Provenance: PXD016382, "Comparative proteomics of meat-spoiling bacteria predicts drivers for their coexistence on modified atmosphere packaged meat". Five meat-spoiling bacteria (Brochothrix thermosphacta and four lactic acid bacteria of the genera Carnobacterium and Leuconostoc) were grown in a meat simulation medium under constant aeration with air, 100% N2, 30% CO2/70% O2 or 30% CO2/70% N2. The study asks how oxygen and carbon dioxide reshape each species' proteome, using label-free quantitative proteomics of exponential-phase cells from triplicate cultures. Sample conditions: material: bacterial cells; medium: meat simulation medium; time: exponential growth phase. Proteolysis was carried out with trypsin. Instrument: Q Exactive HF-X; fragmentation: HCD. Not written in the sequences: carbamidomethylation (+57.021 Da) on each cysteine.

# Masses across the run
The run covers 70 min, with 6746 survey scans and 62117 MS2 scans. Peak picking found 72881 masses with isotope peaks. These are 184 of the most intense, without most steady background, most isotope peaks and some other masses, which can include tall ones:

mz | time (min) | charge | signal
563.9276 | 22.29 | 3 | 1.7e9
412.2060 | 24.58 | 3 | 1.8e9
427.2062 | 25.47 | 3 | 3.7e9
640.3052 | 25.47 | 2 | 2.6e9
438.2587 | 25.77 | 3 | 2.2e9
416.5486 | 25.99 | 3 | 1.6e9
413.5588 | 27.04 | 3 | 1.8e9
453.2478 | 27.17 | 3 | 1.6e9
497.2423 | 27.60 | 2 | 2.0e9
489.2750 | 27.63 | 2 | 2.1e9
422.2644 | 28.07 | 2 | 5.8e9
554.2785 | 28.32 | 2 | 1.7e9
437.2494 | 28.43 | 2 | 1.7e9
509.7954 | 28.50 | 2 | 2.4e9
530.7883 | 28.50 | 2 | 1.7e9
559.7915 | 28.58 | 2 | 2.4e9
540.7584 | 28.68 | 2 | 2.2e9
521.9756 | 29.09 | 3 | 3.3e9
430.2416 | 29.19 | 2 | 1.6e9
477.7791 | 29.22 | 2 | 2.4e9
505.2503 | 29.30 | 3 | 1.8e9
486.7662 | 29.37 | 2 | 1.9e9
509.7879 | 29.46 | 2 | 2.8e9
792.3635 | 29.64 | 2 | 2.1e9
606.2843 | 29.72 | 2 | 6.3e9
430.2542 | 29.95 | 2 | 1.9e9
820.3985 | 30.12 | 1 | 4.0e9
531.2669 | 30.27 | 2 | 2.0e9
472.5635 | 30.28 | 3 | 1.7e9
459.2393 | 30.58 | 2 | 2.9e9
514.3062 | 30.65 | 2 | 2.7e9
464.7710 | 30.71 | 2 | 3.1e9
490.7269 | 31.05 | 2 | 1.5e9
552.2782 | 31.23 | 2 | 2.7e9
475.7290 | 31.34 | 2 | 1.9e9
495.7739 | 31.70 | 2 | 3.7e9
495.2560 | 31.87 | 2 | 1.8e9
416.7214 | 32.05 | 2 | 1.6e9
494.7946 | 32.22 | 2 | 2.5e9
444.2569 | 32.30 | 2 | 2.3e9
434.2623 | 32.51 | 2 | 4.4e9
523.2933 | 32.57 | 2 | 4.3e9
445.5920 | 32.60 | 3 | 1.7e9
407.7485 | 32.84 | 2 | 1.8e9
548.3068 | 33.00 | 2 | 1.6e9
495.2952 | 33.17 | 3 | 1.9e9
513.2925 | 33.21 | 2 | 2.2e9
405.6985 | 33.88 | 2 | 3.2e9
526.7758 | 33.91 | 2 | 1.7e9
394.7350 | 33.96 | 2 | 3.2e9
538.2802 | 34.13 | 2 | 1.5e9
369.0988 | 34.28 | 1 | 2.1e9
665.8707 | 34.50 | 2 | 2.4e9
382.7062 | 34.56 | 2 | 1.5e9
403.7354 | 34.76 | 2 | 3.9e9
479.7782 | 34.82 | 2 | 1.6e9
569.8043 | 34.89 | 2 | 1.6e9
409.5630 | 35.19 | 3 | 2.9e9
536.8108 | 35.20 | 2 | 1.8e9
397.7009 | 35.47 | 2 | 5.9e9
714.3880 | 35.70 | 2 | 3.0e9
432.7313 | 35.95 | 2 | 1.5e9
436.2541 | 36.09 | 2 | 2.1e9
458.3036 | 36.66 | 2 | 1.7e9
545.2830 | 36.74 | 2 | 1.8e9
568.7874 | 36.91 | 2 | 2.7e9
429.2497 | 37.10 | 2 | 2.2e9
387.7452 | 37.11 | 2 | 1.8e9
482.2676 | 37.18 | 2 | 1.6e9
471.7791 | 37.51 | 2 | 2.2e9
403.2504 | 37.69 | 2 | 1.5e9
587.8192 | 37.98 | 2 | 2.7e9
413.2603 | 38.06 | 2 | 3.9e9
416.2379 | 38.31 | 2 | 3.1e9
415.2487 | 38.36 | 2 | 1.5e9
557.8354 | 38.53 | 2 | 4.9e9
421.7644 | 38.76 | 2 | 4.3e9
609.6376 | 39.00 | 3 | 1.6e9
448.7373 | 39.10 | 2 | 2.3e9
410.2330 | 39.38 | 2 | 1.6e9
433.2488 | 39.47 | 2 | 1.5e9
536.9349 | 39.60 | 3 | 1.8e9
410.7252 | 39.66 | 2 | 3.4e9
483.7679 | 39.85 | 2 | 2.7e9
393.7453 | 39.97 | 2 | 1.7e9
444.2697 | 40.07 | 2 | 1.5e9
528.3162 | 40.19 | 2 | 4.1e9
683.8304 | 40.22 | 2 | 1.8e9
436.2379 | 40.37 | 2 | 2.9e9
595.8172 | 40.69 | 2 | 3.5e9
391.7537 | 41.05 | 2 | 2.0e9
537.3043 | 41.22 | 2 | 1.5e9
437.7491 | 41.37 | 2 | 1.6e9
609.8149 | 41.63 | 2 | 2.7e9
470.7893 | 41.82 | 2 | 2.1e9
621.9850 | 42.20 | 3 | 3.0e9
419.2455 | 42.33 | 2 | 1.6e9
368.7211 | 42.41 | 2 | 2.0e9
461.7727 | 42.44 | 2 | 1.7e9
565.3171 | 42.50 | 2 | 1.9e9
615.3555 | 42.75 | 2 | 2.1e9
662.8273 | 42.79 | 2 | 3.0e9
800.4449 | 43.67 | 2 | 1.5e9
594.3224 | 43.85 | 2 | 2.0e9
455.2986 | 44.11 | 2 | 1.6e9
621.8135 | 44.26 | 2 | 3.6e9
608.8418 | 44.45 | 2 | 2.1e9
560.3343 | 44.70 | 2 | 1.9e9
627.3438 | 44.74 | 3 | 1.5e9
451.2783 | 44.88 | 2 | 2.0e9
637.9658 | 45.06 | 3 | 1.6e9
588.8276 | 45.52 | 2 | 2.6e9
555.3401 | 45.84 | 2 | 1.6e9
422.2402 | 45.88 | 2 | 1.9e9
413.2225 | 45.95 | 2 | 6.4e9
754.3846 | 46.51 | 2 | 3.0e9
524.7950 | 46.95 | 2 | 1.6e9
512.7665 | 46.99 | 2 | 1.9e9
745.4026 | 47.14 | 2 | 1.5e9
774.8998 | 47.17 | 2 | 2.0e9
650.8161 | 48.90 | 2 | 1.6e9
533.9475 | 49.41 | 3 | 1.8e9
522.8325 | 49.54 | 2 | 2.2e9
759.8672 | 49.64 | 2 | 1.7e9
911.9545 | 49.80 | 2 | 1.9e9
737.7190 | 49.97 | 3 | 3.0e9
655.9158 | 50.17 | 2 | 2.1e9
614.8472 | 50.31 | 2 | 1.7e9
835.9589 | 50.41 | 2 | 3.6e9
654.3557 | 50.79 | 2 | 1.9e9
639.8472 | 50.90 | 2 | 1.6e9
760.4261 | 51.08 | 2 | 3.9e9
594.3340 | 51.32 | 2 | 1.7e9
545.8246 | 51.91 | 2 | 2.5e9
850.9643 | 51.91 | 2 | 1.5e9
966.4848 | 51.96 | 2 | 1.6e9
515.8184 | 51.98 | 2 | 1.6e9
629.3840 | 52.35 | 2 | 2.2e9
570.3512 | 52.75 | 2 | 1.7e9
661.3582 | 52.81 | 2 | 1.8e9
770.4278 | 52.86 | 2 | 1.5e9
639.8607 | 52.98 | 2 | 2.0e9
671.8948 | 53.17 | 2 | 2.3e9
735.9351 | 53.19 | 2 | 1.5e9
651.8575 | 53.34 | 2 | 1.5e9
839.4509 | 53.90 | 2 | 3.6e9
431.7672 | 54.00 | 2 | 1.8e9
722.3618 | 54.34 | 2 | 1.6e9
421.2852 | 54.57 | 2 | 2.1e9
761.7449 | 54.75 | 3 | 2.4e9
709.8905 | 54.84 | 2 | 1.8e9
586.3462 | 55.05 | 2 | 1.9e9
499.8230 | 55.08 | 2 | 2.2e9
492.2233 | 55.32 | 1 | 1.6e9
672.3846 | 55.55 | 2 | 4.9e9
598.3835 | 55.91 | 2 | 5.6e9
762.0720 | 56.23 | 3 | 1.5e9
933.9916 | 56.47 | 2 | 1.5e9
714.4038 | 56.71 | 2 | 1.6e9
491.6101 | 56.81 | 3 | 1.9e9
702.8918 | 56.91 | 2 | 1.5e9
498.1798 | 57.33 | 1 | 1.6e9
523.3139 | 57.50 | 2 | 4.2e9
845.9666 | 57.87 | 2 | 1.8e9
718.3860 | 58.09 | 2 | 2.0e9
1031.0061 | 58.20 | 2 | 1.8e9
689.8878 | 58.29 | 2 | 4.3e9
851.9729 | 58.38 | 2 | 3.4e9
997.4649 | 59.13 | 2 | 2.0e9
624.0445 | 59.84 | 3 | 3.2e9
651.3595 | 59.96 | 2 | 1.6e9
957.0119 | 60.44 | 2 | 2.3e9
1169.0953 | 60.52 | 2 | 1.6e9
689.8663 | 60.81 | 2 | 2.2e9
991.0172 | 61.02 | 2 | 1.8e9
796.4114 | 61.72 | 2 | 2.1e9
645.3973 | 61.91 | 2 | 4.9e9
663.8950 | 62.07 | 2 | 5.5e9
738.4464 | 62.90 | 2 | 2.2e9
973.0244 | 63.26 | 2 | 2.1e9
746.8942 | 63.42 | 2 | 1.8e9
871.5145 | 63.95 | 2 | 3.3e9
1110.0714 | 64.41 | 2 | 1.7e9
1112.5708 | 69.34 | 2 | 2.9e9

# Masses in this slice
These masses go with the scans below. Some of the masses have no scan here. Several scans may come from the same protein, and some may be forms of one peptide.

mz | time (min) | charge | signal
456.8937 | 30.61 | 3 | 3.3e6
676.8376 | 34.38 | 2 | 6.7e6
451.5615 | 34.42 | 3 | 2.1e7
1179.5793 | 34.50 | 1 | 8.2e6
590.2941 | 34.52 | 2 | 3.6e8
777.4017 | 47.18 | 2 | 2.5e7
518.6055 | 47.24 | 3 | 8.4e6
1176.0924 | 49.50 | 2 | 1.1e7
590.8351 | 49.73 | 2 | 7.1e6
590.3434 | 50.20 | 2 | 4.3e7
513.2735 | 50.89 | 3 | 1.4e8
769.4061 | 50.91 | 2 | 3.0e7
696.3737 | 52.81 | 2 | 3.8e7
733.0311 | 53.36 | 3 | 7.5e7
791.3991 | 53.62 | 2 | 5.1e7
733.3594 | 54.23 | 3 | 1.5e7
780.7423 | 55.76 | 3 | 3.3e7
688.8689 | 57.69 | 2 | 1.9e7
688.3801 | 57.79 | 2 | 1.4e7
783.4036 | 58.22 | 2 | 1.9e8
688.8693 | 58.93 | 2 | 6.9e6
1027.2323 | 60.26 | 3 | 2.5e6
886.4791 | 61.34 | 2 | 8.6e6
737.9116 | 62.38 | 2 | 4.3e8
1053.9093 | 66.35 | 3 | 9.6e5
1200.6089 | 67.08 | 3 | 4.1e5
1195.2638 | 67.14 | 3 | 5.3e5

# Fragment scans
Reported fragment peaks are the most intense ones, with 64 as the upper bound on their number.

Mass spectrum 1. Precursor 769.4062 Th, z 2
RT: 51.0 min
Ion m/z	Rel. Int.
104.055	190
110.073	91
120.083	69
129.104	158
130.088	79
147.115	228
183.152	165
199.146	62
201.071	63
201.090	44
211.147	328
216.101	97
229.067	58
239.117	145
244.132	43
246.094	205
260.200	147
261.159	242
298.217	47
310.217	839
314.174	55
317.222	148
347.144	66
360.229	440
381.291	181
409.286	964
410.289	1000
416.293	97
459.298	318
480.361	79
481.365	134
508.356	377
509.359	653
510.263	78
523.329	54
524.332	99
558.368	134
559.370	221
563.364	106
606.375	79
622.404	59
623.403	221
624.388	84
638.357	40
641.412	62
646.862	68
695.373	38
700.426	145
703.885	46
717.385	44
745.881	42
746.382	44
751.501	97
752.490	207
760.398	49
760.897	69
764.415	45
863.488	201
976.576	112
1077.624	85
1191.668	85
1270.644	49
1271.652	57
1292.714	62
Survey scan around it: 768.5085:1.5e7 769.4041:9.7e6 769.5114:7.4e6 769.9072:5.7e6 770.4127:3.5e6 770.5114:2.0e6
Likeliest peptide: MNTNTLYHFVGIK
Match confidence: 0.99
Competing matches: n/a
Peak assignments: immonium M (104.06); immonium H (110.07); immonium F (120.08); y1-H2O (129.10); y1-NH3 (130.09); y1 (147.12); b2-NH3 (229.07); b2 (246.09); y2 (260.20); y3 (317.22); b3 (347.14); y4 (416.29); y5 (563.36); y11²⁺ (646.86); y12-NH3²⁺ (695.37); y6 (700.43); y12²⁺ (703.89); precursor-H2O²⁺ (760.40); precursor-NH3²⁺ (760.90); y7 (863.49); y8 (976.58); y9 (1077.62); y10 (1191.67); y11 (1292.71)

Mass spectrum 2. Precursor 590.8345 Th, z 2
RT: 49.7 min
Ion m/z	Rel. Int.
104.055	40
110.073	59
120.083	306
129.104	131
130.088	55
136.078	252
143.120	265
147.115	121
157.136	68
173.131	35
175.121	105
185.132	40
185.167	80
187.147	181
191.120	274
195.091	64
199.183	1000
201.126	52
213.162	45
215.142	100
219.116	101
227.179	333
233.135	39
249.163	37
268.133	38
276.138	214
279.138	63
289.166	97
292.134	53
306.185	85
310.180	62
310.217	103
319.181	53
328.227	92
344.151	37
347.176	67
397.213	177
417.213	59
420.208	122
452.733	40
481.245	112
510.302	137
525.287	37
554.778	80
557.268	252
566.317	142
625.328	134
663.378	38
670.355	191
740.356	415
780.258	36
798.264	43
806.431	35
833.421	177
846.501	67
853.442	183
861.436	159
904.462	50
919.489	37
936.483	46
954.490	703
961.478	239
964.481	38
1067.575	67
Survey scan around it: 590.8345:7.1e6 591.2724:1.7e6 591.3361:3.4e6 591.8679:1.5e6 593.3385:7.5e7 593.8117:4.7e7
Likeliest peptide: IITLN(deam)DISYK
Match confidence: 0.99
Competing matches: n/a
Peak assignments: y1-H2O (129.10); y1-NH3 (130.09); immonium Y (136.08); y1 (147.12); int IS-CO (173.13); int IT-CO (187.15); a2 (199.18); int IS (201.13); int IT (215.14); b2 (227.18); y2 (310.18); b3-H2O (310.22); b3 (328.23); int LN(deam)D (344.15); y3 (397.21); y4 (510.30); y9-H2O²⁺ (525.29); y5 (625.33); y6 (740.36); y7 (853.44); y8-H2O (936.48); y8 (954.49); y9 (1067.58)

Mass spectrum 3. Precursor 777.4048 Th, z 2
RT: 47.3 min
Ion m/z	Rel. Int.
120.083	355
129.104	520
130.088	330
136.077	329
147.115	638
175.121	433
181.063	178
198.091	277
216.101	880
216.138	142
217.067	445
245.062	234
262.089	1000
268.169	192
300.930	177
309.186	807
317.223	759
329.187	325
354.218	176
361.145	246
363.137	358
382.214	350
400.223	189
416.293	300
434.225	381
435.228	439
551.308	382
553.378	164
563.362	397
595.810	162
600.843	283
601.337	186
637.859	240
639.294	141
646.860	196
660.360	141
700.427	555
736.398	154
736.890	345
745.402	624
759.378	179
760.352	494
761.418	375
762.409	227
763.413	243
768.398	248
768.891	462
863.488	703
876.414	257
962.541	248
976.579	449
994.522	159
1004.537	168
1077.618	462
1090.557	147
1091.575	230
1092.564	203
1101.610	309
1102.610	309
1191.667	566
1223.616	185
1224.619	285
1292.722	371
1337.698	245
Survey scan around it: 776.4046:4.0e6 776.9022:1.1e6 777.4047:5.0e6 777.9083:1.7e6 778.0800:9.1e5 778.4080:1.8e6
Relative to scan 1, the neutral mass is about 16.00 Da heavier. The peaks in common include scan 1's y5, y6, y7, y8, y9, y10, y11 and y11²⁺. Moved by the same mass: that scan's b2 to 262.09, b3 to 363.14.
Likeliest peptide: M(ox)NTNTLYHFVGIK
Match confidence: 0.99
Competing matches: n/a
Peak assignments: immonium F (120.08); y1-H2O (129.10); y1-NH3 (130.09); immonium Y (136.08); y1 (147.12); b2-CH4SO (198.09); int NT (216.10); b2-NH3 (245.06); b2 (262.09); y3 (317.22); int NTL (329.19); b3 (363.14); y4 (416.29); y5 (563.36); y11-H2O²⁺ (637.86); b11-NH3²⁺ (639.29); y11²⁺ (646.86); y6 (700.43); precursor-CH4SO²⁺ (745.40); precursor-H2O²⁺ (768.40); precursor-NH3²⁺ (768.89); y7 (863.49); y8 (976.58); y9 (1077.62); y10 (1191.67); y11 (1292.72)

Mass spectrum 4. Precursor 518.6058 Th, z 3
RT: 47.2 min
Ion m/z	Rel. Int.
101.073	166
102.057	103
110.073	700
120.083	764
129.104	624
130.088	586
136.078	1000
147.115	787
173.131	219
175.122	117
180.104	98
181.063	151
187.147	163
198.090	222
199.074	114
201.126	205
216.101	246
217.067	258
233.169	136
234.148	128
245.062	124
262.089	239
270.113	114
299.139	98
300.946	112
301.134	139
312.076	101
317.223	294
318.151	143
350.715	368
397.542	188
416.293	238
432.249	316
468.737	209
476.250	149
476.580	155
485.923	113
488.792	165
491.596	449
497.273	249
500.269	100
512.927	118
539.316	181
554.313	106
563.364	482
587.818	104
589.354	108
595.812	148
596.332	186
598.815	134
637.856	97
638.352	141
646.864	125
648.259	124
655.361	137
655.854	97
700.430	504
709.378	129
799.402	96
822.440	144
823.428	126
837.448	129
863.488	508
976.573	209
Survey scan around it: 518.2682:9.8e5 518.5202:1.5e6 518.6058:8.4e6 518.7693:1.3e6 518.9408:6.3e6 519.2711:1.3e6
The same neutral mass as scan 3, in a different charge state and at about the same time. The peaks in common include scan 3's y1, y3, y4, y5, y6, y7, y8 and y11²⁺.
Likeliest peptide: M(ox)NTNTLYHFVGIK
Match confidence: 0.99
Competing matches: n/a
Peak assignments: immonium H (110.07); immonium F (120.08); y1-H2O (129.10); y1-NH3 (130.09); immonium Y (136.08); y1 (147.12); b2-CH4SO (198.09); int NT (216.10); b2-NH3 (245.06); b2 (262.09); b3-CH4SO (299.14); int YH (301.13); y3 (317.22); y6²⁺ (350.72); y4 (416.29); y7²⁺ (432.25); y8²⁺ (488.79); precursor-CH4SO³⁺ (497.27); precursor-NH3³⁺ (512.93); y9²⁺ (539.32); y5 (563.36); y10²⁺ (596.33); y11-H2O²⁺ (637.86); y11-NH3²⁺ (638.35); y11²⁺ (646.86); y6 (700.43); y7 (863.49); y8 (976.57)

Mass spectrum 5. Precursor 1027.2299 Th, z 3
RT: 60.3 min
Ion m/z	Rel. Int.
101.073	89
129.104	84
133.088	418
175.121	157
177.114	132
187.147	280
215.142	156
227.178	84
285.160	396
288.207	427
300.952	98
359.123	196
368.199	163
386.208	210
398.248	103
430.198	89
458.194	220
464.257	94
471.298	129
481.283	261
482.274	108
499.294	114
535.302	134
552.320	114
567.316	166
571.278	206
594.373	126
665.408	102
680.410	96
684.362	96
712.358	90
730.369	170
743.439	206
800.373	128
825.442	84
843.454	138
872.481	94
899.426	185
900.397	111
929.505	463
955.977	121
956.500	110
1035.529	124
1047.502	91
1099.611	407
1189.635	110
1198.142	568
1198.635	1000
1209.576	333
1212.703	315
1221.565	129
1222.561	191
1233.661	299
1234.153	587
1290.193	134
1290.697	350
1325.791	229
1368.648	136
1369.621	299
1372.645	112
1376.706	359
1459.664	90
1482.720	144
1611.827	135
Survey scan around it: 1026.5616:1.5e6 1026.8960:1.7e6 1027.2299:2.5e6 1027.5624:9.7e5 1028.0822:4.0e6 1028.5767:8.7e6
Likeliest peptide: TINGLLAPTQGTVTVGGHLLTEESVWDIR selected as M+2
Match confidence: 0.60
Competing matches: n/a
Peak assignments: immonium Q (101.07); y1 (175.12); a2 (187.15); b2 (215.14); y2 (288.21); b4-H2O (368.20); b4 (386.21); a5 (471.30); b5-H2O (481.28); b5 (499.29); b6-H2O (594.37); b7-H2O (665.41); y22²⁺ (1198.14); y22²⁺ isotope (1198.64); y23²⁺ (1233.66); y23²⁺ isotope (1234.15); y24²⁺ (1290.19); y24²⁺ isotope (1290.70); y14 (1611.83)

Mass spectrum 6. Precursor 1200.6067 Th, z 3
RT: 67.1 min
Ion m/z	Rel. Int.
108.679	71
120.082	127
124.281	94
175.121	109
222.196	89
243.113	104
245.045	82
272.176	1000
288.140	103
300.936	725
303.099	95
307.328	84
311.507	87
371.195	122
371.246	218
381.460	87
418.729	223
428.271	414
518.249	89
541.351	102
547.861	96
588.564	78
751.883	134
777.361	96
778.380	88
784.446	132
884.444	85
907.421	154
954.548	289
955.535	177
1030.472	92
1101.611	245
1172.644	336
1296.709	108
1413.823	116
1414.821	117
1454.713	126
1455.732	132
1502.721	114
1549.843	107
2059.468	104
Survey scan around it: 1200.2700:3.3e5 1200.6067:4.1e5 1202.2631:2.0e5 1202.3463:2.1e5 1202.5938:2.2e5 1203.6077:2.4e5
Likeliest peptide: MVGMVFQNP(ox)DNQFVGSTVQDDVAFGLENIGVPR selected as M+3
Match confidence: 0.75
Competing matches: MVGM(ox)VFQNPDNQFVGSTVQDDVAFGLENIGVPR selected as M+3 (0.10)
Peak assignments under the best match: immonium F (120.08); y1 (175.12); int QN (243.11); y2 (272.18); b3 (288.14); y3 (371.25); y4 (428.27); b5 (518.25); y5 (541.35); y7 (784.45); b8 (907.42); y9 (954.55); y10 (1101.61); y11 (1172.64)

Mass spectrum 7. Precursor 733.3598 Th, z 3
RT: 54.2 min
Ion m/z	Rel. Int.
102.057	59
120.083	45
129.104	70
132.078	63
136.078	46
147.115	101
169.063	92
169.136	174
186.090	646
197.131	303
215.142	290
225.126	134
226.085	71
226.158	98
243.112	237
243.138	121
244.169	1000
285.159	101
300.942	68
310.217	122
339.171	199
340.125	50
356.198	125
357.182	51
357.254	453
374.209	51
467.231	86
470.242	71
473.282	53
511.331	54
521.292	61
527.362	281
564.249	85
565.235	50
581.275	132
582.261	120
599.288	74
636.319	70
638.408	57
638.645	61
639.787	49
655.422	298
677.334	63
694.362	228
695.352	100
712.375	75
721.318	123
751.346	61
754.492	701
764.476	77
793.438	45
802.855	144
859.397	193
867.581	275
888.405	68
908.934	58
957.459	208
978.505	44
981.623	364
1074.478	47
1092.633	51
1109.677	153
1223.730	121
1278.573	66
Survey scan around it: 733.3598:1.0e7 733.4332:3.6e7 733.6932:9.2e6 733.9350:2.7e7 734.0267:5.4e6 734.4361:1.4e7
Likeliest peptide: ANVPVLYYGFADHN(deam)DFQAR
Match confidence: 0.99
Competing matches: n/a
Peak assignments: immonium F (120.08); immonium Y (136.08); b2-NH3 (169.06); b2 (186.09); b3 (285.16); int PVL (310.22); int PVLY (473.28); y4 (521.29); y5 (636.32); y16³⁺ (638.65); y11²⁺ (639.79); y12²⁺ (721.32); y6 (751.35); y13²⁺ (802.86); y14²⁺ (859.40); y7 (888.41); y15²⁺ (908.93); y16²⁺ (957.46); y9 (1074.48); y11 (1278.57)

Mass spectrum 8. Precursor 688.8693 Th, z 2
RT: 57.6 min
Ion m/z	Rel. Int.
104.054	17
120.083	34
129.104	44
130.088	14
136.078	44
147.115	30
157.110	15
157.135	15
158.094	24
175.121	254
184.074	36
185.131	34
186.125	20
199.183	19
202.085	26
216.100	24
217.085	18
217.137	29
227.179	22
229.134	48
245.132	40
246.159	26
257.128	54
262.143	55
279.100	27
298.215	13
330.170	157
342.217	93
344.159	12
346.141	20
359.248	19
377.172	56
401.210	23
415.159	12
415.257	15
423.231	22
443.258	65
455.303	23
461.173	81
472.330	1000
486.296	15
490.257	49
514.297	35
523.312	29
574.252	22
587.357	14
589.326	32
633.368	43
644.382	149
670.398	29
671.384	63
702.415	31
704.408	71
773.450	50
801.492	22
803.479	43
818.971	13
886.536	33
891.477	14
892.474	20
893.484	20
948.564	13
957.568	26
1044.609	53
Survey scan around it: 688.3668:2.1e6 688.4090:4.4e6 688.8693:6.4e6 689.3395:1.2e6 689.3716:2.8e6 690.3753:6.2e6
Likeliest peptide: GSGMSALALVLN(deam)DK
Match confidence: 0.99
Competing matches: n/a
Peak assignments: immonium M (104.05); y1-H2O (129.10); y1-NH3 (130.09); y1 (147.12); b3-H2O (184.07); b3 (202.09); y2 (262.14); y3 (377.17); y4 (490.26); y10-NH3²⁺ (514.30); y5 (589.33); y6 (702.42); y7 (773.45); y8 (886.54); y9 (957.57); y10 (1044.61)

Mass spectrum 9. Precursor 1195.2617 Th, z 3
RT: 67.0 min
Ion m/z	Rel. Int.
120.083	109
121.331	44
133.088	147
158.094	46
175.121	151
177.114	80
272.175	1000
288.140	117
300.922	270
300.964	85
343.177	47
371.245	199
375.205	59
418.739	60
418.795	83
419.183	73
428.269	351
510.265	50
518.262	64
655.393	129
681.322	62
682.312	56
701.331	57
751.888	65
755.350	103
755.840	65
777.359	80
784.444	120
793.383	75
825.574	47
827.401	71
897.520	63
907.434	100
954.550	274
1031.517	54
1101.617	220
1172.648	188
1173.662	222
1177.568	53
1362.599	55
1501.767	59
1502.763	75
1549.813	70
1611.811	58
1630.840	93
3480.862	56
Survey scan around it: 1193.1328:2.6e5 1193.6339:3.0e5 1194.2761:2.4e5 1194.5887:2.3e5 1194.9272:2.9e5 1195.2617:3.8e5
Likeliest peptide: MVGMVFQNPDN(deam)QFVGSTVQDDVAFGLENIGVPR selected as M+2
Match confidence: 0.55
Competing matches: MVGMVFQNPDNQ(deam)FVGSTVQDDVAFGLENIGVPR selected as M+2 (0.15); MVGMVFQNPDNQFVGSTVQDDVAFGLENIGVPR selected as M+3 (0.10); MVGMVFQNPDNQFVGSTVQ(deam)DDVAFGLENIGVPR selected as M+2 (0.05)
Peak assignments under the best match: immonium F (120.08); y1-NH3 (158.09); y1 (175.12); y2 (272.18); b3 (288.14); y3 (371.25); int VFQ (375.21); b4 (419.18); y4 (428.27); b5 (518.26); y6 (655.39); y7 (784.44); b7 (793.38); y8 (897.52); b8 (907.43); y9 (954.55); y10 (1101.62); y11 (1172.65); b12 (1362.60); y14 (1501.77); y14 isotope (1502.76); y15-H2O (1611.81)

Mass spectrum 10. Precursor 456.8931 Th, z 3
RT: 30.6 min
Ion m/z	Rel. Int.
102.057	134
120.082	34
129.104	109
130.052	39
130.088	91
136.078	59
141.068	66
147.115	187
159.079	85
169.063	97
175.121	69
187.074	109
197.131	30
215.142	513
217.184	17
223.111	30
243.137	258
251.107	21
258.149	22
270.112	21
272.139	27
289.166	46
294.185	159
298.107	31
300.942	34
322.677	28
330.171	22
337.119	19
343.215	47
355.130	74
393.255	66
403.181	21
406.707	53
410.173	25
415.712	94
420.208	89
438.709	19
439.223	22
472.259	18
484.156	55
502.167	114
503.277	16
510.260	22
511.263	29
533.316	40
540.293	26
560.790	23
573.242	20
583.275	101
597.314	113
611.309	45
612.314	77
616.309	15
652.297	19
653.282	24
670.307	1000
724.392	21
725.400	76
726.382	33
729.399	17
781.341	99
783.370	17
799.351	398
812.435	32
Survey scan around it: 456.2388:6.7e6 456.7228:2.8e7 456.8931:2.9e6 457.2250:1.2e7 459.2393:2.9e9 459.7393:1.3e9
Likeliest peptide: M(ox)TDYLEKEPAR
Match confidence: 0.90
Competing matches: n/a
Peak assignments: immonium E (102.06); immonium Y (136.08); y1 (175.12); y3 (343.22); y4 (472.26); y8²⁺ (503.28); y9²⁺ (560.79); y10²⁺ (611.31); y6 (729.40)

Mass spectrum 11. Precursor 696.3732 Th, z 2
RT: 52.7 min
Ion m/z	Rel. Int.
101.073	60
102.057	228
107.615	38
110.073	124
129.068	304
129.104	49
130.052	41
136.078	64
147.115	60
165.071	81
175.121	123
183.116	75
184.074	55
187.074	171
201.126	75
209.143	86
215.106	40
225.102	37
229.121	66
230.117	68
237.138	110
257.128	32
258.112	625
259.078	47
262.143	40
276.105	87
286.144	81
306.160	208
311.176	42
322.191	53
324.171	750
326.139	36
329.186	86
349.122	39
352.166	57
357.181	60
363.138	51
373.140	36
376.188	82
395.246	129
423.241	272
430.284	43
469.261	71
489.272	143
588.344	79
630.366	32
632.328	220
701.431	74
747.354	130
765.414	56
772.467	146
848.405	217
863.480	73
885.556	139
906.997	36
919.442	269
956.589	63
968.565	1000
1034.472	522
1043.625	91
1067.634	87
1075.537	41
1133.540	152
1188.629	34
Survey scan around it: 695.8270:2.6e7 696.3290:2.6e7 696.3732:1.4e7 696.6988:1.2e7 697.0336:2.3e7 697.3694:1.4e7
Likeliest peptide: GSGM(ox)SALALVLNDK
Match confidence: 0.90
Competing matches: n/a
Peak assignments: y1-H2O (129.10); y1 (147.12); b3-H2O (184.07); y2 (262.14); b4 (349.12); y3 (376.19); y4 (489.27); y5 (588.34); y6 (701.43); y7 (772.47); y8 (885.56); y9 (956.59); y10 (1043.63)
Further peaks fit a co-eluting peptide: AGEVDATDYFFR/2 at m/z 695.83, with b2 (129.07); y1 (175.12); b3 (258.11); y2 (322.19); b4 (357.18); y3 (469.26); y4 (632.33); y5 (747.35); y6 (848.41); y7 (919.44); y8 (1034.47); y9 (1133.54)

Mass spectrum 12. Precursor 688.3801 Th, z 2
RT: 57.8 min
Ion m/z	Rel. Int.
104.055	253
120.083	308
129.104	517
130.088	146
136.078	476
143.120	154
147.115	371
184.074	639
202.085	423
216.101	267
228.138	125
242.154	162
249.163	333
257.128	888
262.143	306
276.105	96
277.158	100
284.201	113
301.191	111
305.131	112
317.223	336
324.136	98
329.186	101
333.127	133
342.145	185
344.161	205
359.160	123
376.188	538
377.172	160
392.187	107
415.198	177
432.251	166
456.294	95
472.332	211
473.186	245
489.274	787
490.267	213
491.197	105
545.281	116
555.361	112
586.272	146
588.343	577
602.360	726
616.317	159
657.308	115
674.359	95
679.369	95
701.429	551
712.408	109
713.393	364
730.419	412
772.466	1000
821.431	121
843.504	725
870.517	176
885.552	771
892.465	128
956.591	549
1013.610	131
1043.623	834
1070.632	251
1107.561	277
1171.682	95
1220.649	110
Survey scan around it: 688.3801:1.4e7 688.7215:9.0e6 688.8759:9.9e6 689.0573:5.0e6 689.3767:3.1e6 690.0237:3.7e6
Compared with scan 8, this peptide measures about 0.98 Da lighter. Recurring here: that scan's b3, y1 and y2. Shifted by that mass: scan 8's y3 to 376.19, y4 to 489.27, y5 to 588.34, y6 to 701.43, y7 to 772.47.
Likeliest peptide: GSGMSALALVLNDK
Match confidence: 0.90
Competing matches: n/a
Peak assignments: immonium M (104.06); y1-H2O (129.10); y1-NH3 (130.09); y1 (147.12); b3-H2O (184.07); b3 (202.09); int LN (228.14); y2 (262.14); int SGM (276.11); int ALV (284.20); a4 (305.13); b4 (333.13); y3-NH3 (359.16); y3 (376.19); b6-H2O (473.19); y4 (489.27); b6 (491.20); b7-H2O (586.27); y5 (588.34); b8-H2O (657.31); precursor-H2O²⁺ (679.37); y6 (701.43); y7 (772.47); y8 (885.55); y9 (956.59); y10 (1043.62)

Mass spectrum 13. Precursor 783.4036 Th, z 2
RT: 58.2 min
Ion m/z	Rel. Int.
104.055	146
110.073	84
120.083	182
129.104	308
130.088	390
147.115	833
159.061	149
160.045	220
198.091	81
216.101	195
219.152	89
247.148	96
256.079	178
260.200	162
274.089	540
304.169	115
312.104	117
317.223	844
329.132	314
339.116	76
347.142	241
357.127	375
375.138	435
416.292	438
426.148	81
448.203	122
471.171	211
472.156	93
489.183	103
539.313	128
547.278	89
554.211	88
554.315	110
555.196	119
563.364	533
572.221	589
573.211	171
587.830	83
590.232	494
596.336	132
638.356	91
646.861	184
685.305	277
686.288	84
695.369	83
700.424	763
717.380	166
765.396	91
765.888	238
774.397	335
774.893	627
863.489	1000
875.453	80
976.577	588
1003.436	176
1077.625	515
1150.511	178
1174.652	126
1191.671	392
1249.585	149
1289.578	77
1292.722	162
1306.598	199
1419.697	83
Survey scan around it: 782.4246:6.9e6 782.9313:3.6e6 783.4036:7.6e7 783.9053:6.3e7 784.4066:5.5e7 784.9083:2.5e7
Relative to scan 1, the neutral mass is about 27.99 Da heavier. Recurring here: that scan's y5, y6, y7, y8, y9, y10, y11 and y11²⁺. Shifted by that mass: that scan's b2 to 274.09, b3 to 375.14.
Likeliest peptide: (fo)-MNTNTLYHFVGIK
Match confidence: 0.90
Competing matches: n/a
Peak assignments: immonium M (104.06); immonium H (110.07); immonium F (120.08); y1-H2O (129.10); y1-NH3 (130.09); y1 (147.12); b1 (160.05); int NT-H2O (198.09); int NT (216.10); int FV-CO (219.15); int FV (247.15); b2-H2O (256.08); y2 (260.20); b2 (274.09); int FVG (304.17); y3 (317.22); a3 (347.14); b3-H2O (357.13); b3 (375.14); y4 (416.29); int YHF (448.20); b4-H2O (471.17); b4-NH3 (472.16); b4 (489.18); y9²⁺ (539.31); y5 (563.36); b5-H2O (572.22); b5-NH3 (573.21); y10-NH3²⁺ (587.83); b5 (590.23); y10²⁺ (596.34); y11²⁺ (646.86); b6-H2O (685.31); b6-NH3 (686.29); y12-NH3²⁺ (695.37); y6 (700.42); precursor-H2O²⁺ (774.40); precursor-NH3²⁺ (774.89); y7 (863.49); y8 (976.58); b8 (1003.44); y9 (1077.63); b9 (1150.51); y10-NH3 (1174.65); y10 (1191.67); b10 (1249.59); b11-NH3 (1289.58); y11 (1292.72); b11 (1306.60); b12 (1419.70)

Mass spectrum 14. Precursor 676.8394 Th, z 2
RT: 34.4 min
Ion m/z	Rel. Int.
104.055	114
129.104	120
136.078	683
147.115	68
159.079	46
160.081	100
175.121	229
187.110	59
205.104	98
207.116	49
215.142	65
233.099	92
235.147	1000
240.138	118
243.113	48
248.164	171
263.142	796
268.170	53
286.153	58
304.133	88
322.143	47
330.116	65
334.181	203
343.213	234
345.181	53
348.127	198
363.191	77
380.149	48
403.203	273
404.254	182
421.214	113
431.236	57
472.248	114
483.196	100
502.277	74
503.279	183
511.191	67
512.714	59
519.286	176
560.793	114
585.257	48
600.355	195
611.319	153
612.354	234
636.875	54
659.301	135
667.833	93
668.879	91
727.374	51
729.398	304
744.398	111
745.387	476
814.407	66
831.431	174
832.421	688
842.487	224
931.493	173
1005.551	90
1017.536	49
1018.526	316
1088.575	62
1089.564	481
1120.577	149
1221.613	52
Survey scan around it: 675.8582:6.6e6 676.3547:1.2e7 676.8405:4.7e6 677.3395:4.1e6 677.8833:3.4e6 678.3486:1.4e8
Compared with scan 10, the neutral mass is about 15.99 Da lighter. Shared peaks include that scan's y1, y3, y6, y8²⁺, y9²⁺ and y10²⁺.
Likeliest peptide: MTDYLEKEPAR
Match confidence: 0.99
Competing matches: n/a
Peak assignments: immonium M (104.06); immonium Y (136.08); y1 (175.12); a2 (205.10); b2 (233.10); b3-H2O (330.12); y3 (343.21); b3 (348.13); int TDY (380.15); a4 (483.20); y8²⁺ (503.28); b4 (511.19); y9²⁺ (560.79); y5 (600.36); y10²⁺ (611.32); precursor-H2O²⁺ (667.83); y6 (729.40); y7 (842.49); y8 (1005.55); y9 (1120.58)

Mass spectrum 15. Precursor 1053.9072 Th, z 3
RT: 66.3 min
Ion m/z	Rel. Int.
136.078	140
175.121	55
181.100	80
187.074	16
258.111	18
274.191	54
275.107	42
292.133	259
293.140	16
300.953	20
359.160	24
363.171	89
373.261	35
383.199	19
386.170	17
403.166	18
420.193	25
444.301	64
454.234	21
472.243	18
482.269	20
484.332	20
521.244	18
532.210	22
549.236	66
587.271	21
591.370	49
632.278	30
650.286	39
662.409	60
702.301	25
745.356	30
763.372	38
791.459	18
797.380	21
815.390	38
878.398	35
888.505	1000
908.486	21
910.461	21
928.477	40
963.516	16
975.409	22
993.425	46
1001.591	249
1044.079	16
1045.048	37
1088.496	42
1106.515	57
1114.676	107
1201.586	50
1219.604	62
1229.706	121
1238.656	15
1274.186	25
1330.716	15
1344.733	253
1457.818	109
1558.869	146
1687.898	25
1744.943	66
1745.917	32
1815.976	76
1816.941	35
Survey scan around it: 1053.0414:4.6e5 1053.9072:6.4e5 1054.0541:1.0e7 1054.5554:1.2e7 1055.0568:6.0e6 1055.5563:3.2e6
Likeliest peptide: EGLTVIAGNAFPDTHEEIQAALDLGIPVIR
Match confidence: 0.60
Competing matches: n/a
Peak assignments: y1 (175.12); b2 (187.07); b4-H2O (383.20); b5-H2O (482.27); y4 (484.33); b10-H2O (908.49); y19²⁺ (1044.08); y23²⁺ (1238.66); y24²⁺ (1274.19); y25²⁺ (1330.72)
Further peaks fit a co-eluting peptide: YQAGETLDDLLPEAFAVVR/2 at m/z 1054.06, with y2 (274.19); b2 (292.13); b3 (363.17); y3 (373.26); b4 (420.19); y4 (444.30); b5 (549.24); y5 (591.37); b6 (650.29); y6 (662.41); b7 (763.37); b8 (878.40); y8 (888.51); b9 (993.43); y9 (1001.59); b10 (1106.52); y10 (1114.68); b11 (1219.60); y11 (1229.71); y12 (1344.73); y13 (1457.82); y14 (1558.87); y16 (1744.94); y17 (1815.98)

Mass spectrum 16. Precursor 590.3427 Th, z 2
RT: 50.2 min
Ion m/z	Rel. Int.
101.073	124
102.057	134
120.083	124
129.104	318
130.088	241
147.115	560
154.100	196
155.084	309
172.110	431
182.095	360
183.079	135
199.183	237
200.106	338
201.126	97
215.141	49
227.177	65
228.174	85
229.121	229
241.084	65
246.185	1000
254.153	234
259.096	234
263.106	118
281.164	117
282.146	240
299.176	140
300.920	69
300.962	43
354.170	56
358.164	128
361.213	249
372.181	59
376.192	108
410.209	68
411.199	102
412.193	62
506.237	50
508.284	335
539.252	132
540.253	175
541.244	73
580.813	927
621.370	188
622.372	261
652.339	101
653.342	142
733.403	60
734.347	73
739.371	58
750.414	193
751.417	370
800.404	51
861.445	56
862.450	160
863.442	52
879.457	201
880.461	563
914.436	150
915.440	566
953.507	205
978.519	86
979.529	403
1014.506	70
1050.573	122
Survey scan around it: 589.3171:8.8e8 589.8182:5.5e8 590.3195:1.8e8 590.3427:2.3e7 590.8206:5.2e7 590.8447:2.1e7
Against scan 2, the neutral mass is about 0.98 Da lighter. Recurring here: scan 2's b2 and y1. Moved by the same mass: that scan's y6 to 739.37, y8 to 953.51.
Likeliest peptide: IITLNDISYK
Match confidence: 0.90
Competing matches: n/a
Peak assignments: y1-NH3 (130.09); y1 (147.12); a2 (199.18); b2 (227.18); b6-NH3 (653.34); y6 (739.37); y8 (953.51)

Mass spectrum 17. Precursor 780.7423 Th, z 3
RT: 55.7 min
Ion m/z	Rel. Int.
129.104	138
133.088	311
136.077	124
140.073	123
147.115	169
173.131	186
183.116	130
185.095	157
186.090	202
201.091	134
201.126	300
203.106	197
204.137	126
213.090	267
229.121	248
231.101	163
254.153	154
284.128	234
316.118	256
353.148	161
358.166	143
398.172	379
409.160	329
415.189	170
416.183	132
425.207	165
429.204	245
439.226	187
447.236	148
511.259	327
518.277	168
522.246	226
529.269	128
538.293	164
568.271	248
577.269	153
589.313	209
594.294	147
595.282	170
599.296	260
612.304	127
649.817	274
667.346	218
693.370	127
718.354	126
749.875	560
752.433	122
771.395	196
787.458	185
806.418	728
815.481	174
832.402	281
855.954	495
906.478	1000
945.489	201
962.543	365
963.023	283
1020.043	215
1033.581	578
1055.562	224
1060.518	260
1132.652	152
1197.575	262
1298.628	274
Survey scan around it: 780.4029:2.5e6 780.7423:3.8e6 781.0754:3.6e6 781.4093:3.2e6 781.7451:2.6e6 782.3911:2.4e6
Likeliest peptide: ETANLTVISITHDINEAASANR
Match confidence: 0.99
Competing matches: n/a
Peak assignments: int TV-CO (173.13); int TV-H2O (183.12); int AN (186.09); int EA (201.09); int TV (201.13); a2 (203.11); b2-H2O (213.09); b2 (231.10); b3-H2O (284.13); b4-H2O (398.17); b4 (416.18); y4 (447.24); b5-H2O (511.26); y5 (518.28); y10-NH3²⁺ (522.25); b5 (529.27); y6 (589.31); y11²⁺ (599.30); b6-H2O (612.30); y12²⁺ (649.82); y7 (718.35); y14²⁺ (749.88); y15²⁺ (806.42); y8 (832.40); y16²⁺ (855.95); y17²⁺ (906.48); y9 (945.49); y18²⁺ (963.02); y19²⁺ (1020.04); y20²⁺ (1055.56); y10 (1060.52); y11 (1197.58); y12 (1298.63)
Further peaks fit a co-eluting peptide: IDEAVAFIQEAGVAK/2 at m/z 780.93, with y1 (147.12); b2 (229.12); b3 (358.17); b4 (429.20); y9 (962.54); y10 (1033.58); y11 (1132.65)

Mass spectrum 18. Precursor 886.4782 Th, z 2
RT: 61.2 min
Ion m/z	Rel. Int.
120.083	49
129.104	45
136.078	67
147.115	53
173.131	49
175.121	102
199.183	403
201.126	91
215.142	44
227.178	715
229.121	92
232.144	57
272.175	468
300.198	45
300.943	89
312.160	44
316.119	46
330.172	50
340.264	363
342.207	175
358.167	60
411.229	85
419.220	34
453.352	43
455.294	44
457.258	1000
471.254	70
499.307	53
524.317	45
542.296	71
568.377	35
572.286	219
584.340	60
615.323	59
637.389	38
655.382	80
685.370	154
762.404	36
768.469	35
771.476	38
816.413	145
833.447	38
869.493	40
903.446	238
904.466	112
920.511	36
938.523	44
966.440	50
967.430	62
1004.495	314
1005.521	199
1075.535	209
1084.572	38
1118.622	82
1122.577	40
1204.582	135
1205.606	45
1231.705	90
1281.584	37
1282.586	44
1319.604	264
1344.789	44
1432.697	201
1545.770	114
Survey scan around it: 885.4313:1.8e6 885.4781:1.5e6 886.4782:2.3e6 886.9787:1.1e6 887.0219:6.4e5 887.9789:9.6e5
Likeliest peptide: IIILDEATSMLDPQGR
Match confidence: 0.99
Competing matches: n/a
Peak assignments: y1 (175.12); a2 (199.18); int LD-CO (201.13); b2 (227.18); int LD (229.12); y2 (232.14); int DEA (316.12); b3 (340.26); int ILD (342.21); int LDE (358.17); b4 (453.35); int IILD (455.29); y4 (457.26); int ILDE (471.25); b5 (568.38); y5 (572.29); y6 (685.37); y7 (816.41); y8 (903.45); b9-H2O (938.52); y9 (1004.50); y10 (1075.54); y11 (1204.58); y12 (1319.60); y13 (1432.70); y14 (1545.77)

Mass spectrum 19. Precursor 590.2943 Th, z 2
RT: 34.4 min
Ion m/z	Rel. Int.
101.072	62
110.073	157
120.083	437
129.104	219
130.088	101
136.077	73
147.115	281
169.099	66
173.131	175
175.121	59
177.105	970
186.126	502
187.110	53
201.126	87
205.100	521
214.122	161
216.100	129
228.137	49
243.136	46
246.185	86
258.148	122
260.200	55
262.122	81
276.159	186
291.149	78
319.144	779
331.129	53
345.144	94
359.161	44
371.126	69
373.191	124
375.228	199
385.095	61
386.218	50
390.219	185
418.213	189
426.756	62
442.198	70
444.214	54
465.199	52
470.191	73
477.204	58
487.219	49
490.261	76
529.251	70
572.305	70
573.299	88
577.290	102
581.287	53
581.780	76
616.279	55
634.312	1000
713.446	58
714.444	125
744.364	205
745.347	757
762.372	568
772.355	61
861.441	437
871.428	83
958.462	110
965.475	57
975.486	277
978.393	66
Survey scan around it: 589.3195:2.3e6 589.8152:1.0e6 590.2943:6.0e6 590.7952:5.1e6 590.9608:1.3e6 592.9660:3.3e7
Likeliest peptide: GFNVQGSDVEK
Match confidence: 0.99
Competing matches: n/a
Peak assignments: immonium Q (101.07); immonium F (120.08); y1-H2O (129.10); y1-NH3 (130.09); y1 (147.12); a2 (177.11); int NV-CO (186.13); b2 (205.10); int NV (214.12); int VQ (228.14); y2-H2O (258.15); int FN (262.12); y2 (276.16); a3 (291.15); b3 (319.14); int GSDV (359.16); y3 (375.23); a4 (390.22); b4 (418.21); y4 (490.26); b5-NH3 (529.25); y5 (577.29); precursor-H2O²⁺ (581.29); precursor-NH3²⁺ (581.78); y6 (634.31); y7-H2O (744.36); y7-NH3 (745.35); y7 (762.37); y8 (861.44); y9-NH3 (958.46); y9 (975.49)

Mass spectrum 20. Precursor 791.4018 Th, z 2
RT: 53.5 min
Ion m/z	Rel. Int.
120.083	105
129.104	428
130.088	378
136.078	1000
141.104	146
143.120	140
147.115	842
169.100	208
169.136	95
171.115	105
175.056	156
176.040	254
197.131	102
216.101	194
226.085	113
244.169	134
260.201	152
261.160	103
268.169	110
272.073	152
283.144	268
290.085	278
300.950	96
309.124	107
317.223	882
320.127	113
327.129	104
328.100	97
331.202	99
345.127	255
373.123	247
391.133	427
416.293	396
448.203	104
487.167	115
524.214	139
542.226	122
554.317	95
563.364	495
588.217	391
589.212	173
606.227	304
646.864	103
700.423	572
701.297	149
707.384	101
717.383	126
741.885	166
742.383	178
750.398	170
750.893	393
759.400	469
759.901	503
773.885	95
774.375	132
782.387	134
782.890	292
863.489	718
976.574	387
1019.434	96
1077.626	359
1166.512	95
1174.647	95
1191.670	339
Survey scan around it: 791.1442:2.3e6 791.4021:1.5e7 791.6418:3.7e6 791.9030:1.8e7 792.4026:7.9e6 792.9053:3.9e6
Compared with scan 13, this peptide measures about 16.00 Da heavier. Recurring here: that scan's y4, y5, y6, y7, y8, y9, y10 and y11²⁺. Shifted by that mass: scan 13's b1 to 176.04, b2 to 290.09, b3 to 391.13, b5 to 606.23, b8 to 1019.43.
Likeliest peptide: (fo)-M(ox)NTNTLYHFVGIK
Match confidence: 0.90
Competing matches: n/a
Peak assignments: immonium F (120.08); y1-H2O (129.10); y1-NH3 (130.09); immonium Y (136.08); int GI-CO (143.12); y1 (147.12); int GI (171.12); b1 (176.04); int NT (216.10); b2-CH4SO (226.09); y2 (260.20); b2-H2O (272.07); b2 (290.09); y3 (317.22); b3-H2O (373.12); b3 (391.13); y4 (416.29); int YHF (448.20); b4-H2O (487.17); b5-CH4SO (542.23); y5 (563.36); b5-H2O (588.22); b5 (606.23); y11²⁺ (646.86); y6 (700.42); b6-H2O (701.30); precursor-CH4SO²⁺ (759.40); precursor-CH4SO²⁺ isotope (759.90); precursor-NH3²⁺ (782.89); y7 (863.49); y8 (976.57); b8 (1019.43); y9 (1077.63); b9 (1166.51); y10-NH3 (1174.65); y10 (1191.67)

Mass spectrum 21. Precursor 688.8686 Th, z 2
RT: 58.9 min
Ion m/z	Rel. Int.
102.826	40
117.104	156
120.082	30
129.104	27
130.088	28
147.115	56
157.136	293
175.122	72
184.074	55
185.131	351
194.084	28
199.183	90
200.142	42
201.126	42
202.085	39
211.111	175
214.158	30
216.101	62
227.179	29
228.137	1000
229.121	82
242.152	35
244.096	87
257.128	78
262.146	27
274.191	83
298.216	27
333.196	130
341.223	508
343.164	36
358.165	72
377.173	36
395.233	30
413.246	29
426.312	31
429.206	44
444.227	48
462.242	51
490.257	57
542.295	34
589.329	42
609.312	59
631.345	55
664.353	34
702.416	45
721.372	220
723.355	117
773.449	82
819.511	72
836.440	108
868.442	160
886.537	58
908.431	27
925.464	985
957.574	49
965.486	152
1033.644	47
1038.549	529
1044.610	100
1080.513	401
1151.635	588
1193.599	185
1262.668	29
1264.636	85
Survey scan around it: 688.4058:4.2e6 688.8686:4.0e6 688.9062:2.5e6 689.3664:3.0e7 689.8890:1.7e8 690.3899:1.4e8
The same precursor as scan 8. Shared peaks include that scan's y3, y4, y5, y6, y7, y8, y9 and y10.
Likeliest peptide: GSGMSALALVLN(deam)DK
Match confidence: 0.90
Competing matches: n/a
Peak assignments: y1-H2O (129.10); y1-NH3 (130.09); y1 (147.12); b3-H2O (184.07); b3 (202.09); y2 (262.15); y3 (377.17); y4 (490.26); y5 (589.33); y6 (702.42); y7 (773.45); y8 (886.54); y9 (957.57); y10 (1044.61)

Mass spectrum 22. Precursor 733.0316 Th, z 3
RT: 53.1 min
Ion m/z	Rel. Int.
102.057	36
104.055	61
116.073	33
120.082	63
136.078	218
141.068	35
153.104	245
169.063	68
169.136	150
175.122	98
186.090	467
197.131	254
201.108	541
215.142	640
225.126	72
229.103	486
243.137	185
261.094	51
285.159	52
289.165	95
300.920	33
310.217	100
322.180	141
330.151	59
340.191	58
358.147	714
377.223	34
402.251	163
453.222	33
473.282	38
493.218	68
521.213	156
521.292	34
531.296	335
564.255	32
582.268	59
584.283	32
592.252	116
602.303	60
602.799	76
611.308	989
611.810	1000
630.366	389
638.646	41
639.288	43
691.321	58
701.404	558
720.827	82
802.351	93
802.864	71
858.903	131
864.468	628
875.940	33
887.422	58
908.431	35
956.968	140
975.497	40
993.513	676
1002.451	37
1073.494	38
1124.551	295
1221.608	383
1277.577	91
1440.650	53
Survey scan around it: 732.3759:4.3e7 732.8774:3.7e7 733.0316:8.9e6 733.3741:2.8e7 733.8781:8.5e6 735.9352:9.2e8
Compared with scan 7, this peptide measures about 0.98 Da lighter. The peaks in common include scan 7's b2, b3 and y4. Shifted by that mass, divided by the ion's charge: that scan's y7 to 887.42, y9 to 1073.49, y11 to 1277.58, y11²⁺ to 639.29, y12²⁺ to 720.83.
Likeliest peptide: ANVPVLYYGFADHNDFQAR
Match confidence: 0.99
Competing matches: n/a
Peak assignments: immonium F (120.08); immonium Y (136.08); b2-NH3 (169.06); y1 (175.12); b2 (186.09); b3 (285.16); y8-NH3²⁺ (493.22); y4 (521.29); y11²⁺ (639.29); y12²⁺ (720.83); y13²⁺ (802.35); y14²⁺ (858.90); y7 (887.42); y15²⁺ (908.43); y16²⁺ (956.97); y8 (1002.45); y9 (1073.49); y11 (1277.58); y12 (1440.65)
Further peaks fit a co-eluting peptide: ELPMEYAVELNR/2 at m/z 732.38, with b2 (243.14); y2 (289.17); b3 (340.19); y3 (402.25); y4 (531.30); y5 (630.37); y6 (701.40); y7 (864.47); y8 (993.51); y9 (1124.55); y10 (1221.61)

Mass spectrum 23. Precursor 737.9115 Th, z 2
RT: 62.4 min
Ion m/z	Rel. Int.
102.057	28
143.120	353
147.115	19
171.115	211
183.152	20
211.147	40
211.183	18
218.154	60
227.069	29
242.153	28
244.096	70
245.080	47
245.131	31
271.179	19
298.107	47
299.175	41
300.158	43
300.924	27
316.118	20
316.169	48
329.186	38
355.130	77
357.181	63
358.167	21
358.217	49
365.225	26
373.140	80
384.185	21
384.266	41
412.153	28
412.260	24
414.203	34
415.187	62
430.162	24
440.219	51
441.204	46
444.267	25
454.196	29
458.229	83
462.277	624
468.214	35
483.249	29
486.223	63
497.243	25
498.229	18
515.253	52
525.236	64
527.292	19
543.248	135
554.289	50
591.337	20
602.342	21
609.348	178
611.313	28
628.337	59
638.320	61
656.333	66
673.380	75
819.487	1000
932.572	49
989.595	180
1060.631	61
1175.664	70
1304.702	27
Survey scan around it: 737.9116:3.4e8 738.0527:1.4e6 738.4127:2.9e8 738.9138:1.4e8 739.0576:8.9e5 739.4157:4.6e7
Likeliest peptide: GIEDAGIPIFPFAK
Match confidence: 0.99
Competing matches: n/a
Peak assignments: immonium E (102.06); a2 (143.12); y1 (147.12); b2 (171.12); int IP-CO (183.15); int IP (211.15); y2 (218.15); int ED-H2O (227.07); int AGI (242.15); int DAG (244.10); int ED (245.08); int FP (245.13); int EDA-H2O (298.11); b3 (300.16); int EDA (316.12); int PFA (316.17); int DAGI (357.18); int IED (358.17); int PIF (358.22); y3 (365.23); int EDAG (373.14); b4 (415.19); y4-H2O (444.27); a5 (458.23); y4 (462.28); b5-H2O (468.21); b5 (486.22); a6 (515.25); b6-H2O (525.24); b6 (543.25); int PIFPF (602.34); y5 (609.35); a7 (628.34); b7-H2O (638.32); b7 (656.33); int PIFPFA (673.38); y7 (819.49); y8 (932.57); y9 (989.60); y10 (1060.63); y11 (1175.66); y12 (1304.70)

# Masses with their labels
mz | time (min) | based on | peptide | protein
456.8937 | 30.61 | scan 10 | M(ox)TDYLEKEPAR | Energy-coupling factor ABC transporter ATP-binding protein (A0A4R9CL19)
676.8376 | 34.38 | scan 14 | MTDYLEKEPAR | Energy-coupling factor ABC transporter ATP-binding protein (A0A4R9CL19)
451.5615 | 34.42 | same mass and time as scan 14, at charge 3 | MTDYLEKEPAR | Energy-coupling factor ABC transporter ATP-binding protein (A0A4R9CL19)
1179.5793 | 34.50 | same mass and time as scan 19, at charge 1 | GFNVQGSDVEK | murC
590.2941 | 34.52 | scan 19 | GFNVQGSDVEK | murC
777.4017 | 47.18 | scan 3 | M(ox)NTNTLYHFVGIK | murC
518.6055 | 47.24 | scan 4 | M(ox)NTNTLYHFVGIK | murC
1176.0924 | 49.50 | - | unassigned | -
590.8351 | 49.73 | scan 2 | IITLN(deam)DISYK | Energy-coupling factor ABC transporter ATP-binding protein (A0A4R9CL19)
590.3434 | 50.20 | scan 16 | IITLNDISYK | Energy-coupling factor ABC transporter ATP-binding protein (A0A4R9CL19)
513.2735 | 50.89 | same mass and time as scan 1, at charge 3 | MNTNTLYHFVGIK | murC
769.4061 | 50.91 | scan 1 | MNTNTLYHFVGIK | murC
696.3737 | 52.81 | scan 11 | GSGM(ox)SALALVLNDK | murC
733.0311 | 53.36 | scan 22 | ANVPVLYYGFADHNDFQAR | a variant or close relative of murC
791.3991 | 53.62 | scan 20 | (fo)-M(ox)NTNTLYHFVGIK | murC
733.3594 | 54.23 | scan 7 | ANVPVLYYGFADHN(deam)DFQAR | a variant or close relative of murC
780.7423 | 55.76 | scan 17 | ETANLTVISITHDINEAASANR | Energy-coupling factor ABC transporter ATP-binding protein (A0A4R9CL19)
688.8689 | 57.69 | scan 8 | GSGMSALALVLN(deam)DK | murC
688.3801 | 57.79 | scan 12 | GSGMSALALVLNDK | murC
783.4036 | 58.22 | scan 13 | (fo)-MNTNTLYHFVGIK | murC
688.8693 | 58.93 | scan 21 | GSGMSALALVLN(deam)DK | murC
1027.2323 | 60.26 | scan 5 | TINGLLAPTQGTVTVGGHLLTEESVWDIR selected as M+2 (uncertain) | Energy-coupling factor ABC transporter ATP-binding protein (A0A4R9CL19), if the peptide is right
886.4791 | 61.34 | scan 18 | IIILDEATSMLDPQGR | Energy-coupling factor ABC transporter ATP-binding protein (A0A4R9CL19)
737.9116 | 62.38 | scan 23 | GIEDAGIPIFPFAK | murC
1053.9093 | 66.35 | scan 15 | EGLTVIAGNAFPDTHEEIQAALDLGIPVIR (uncertain) | murC, if the peptide is right
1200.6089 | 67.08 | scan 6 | MVGMVFQNP(ox)DNQFVGSTVQDDVAFGLENIGVPR selected as M+3 (site uncertain) | Energy-coupling factor ABC transporter ATP-binding protein (A0A4R9CL19)
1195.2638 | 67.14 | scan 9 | MVGMVFQNPDN(deam)QFVGSTVQDDVAFGLENIGVPR selected as M+2 (uncertain) | Energy-coupling factor ABC transporter ATP-binding protein (A0A4R9CL19)

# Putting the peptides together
- Scans 1, 3, 4, 7, 8, 11, 12, 13, 19, 20, 21, 22 and 23: 5 peptides of UDP-N-acetylmuramate--L-alanine ligase (murC, A0AAW8RB66) or of its close relatives. Scan 15 may belong here too.
- Scans 2, 6, 9, 10, 14, 16, 17 and 18: 5 peptides of Energy-coupling factor ABC transporter ATP-binding protein (CKN69_03785, A0A4R9CL19). These scans cover residues 4-13, 82-114, 130-140, 161-176 and 188-209 of its 279 residues. Scan 5 may belong here too.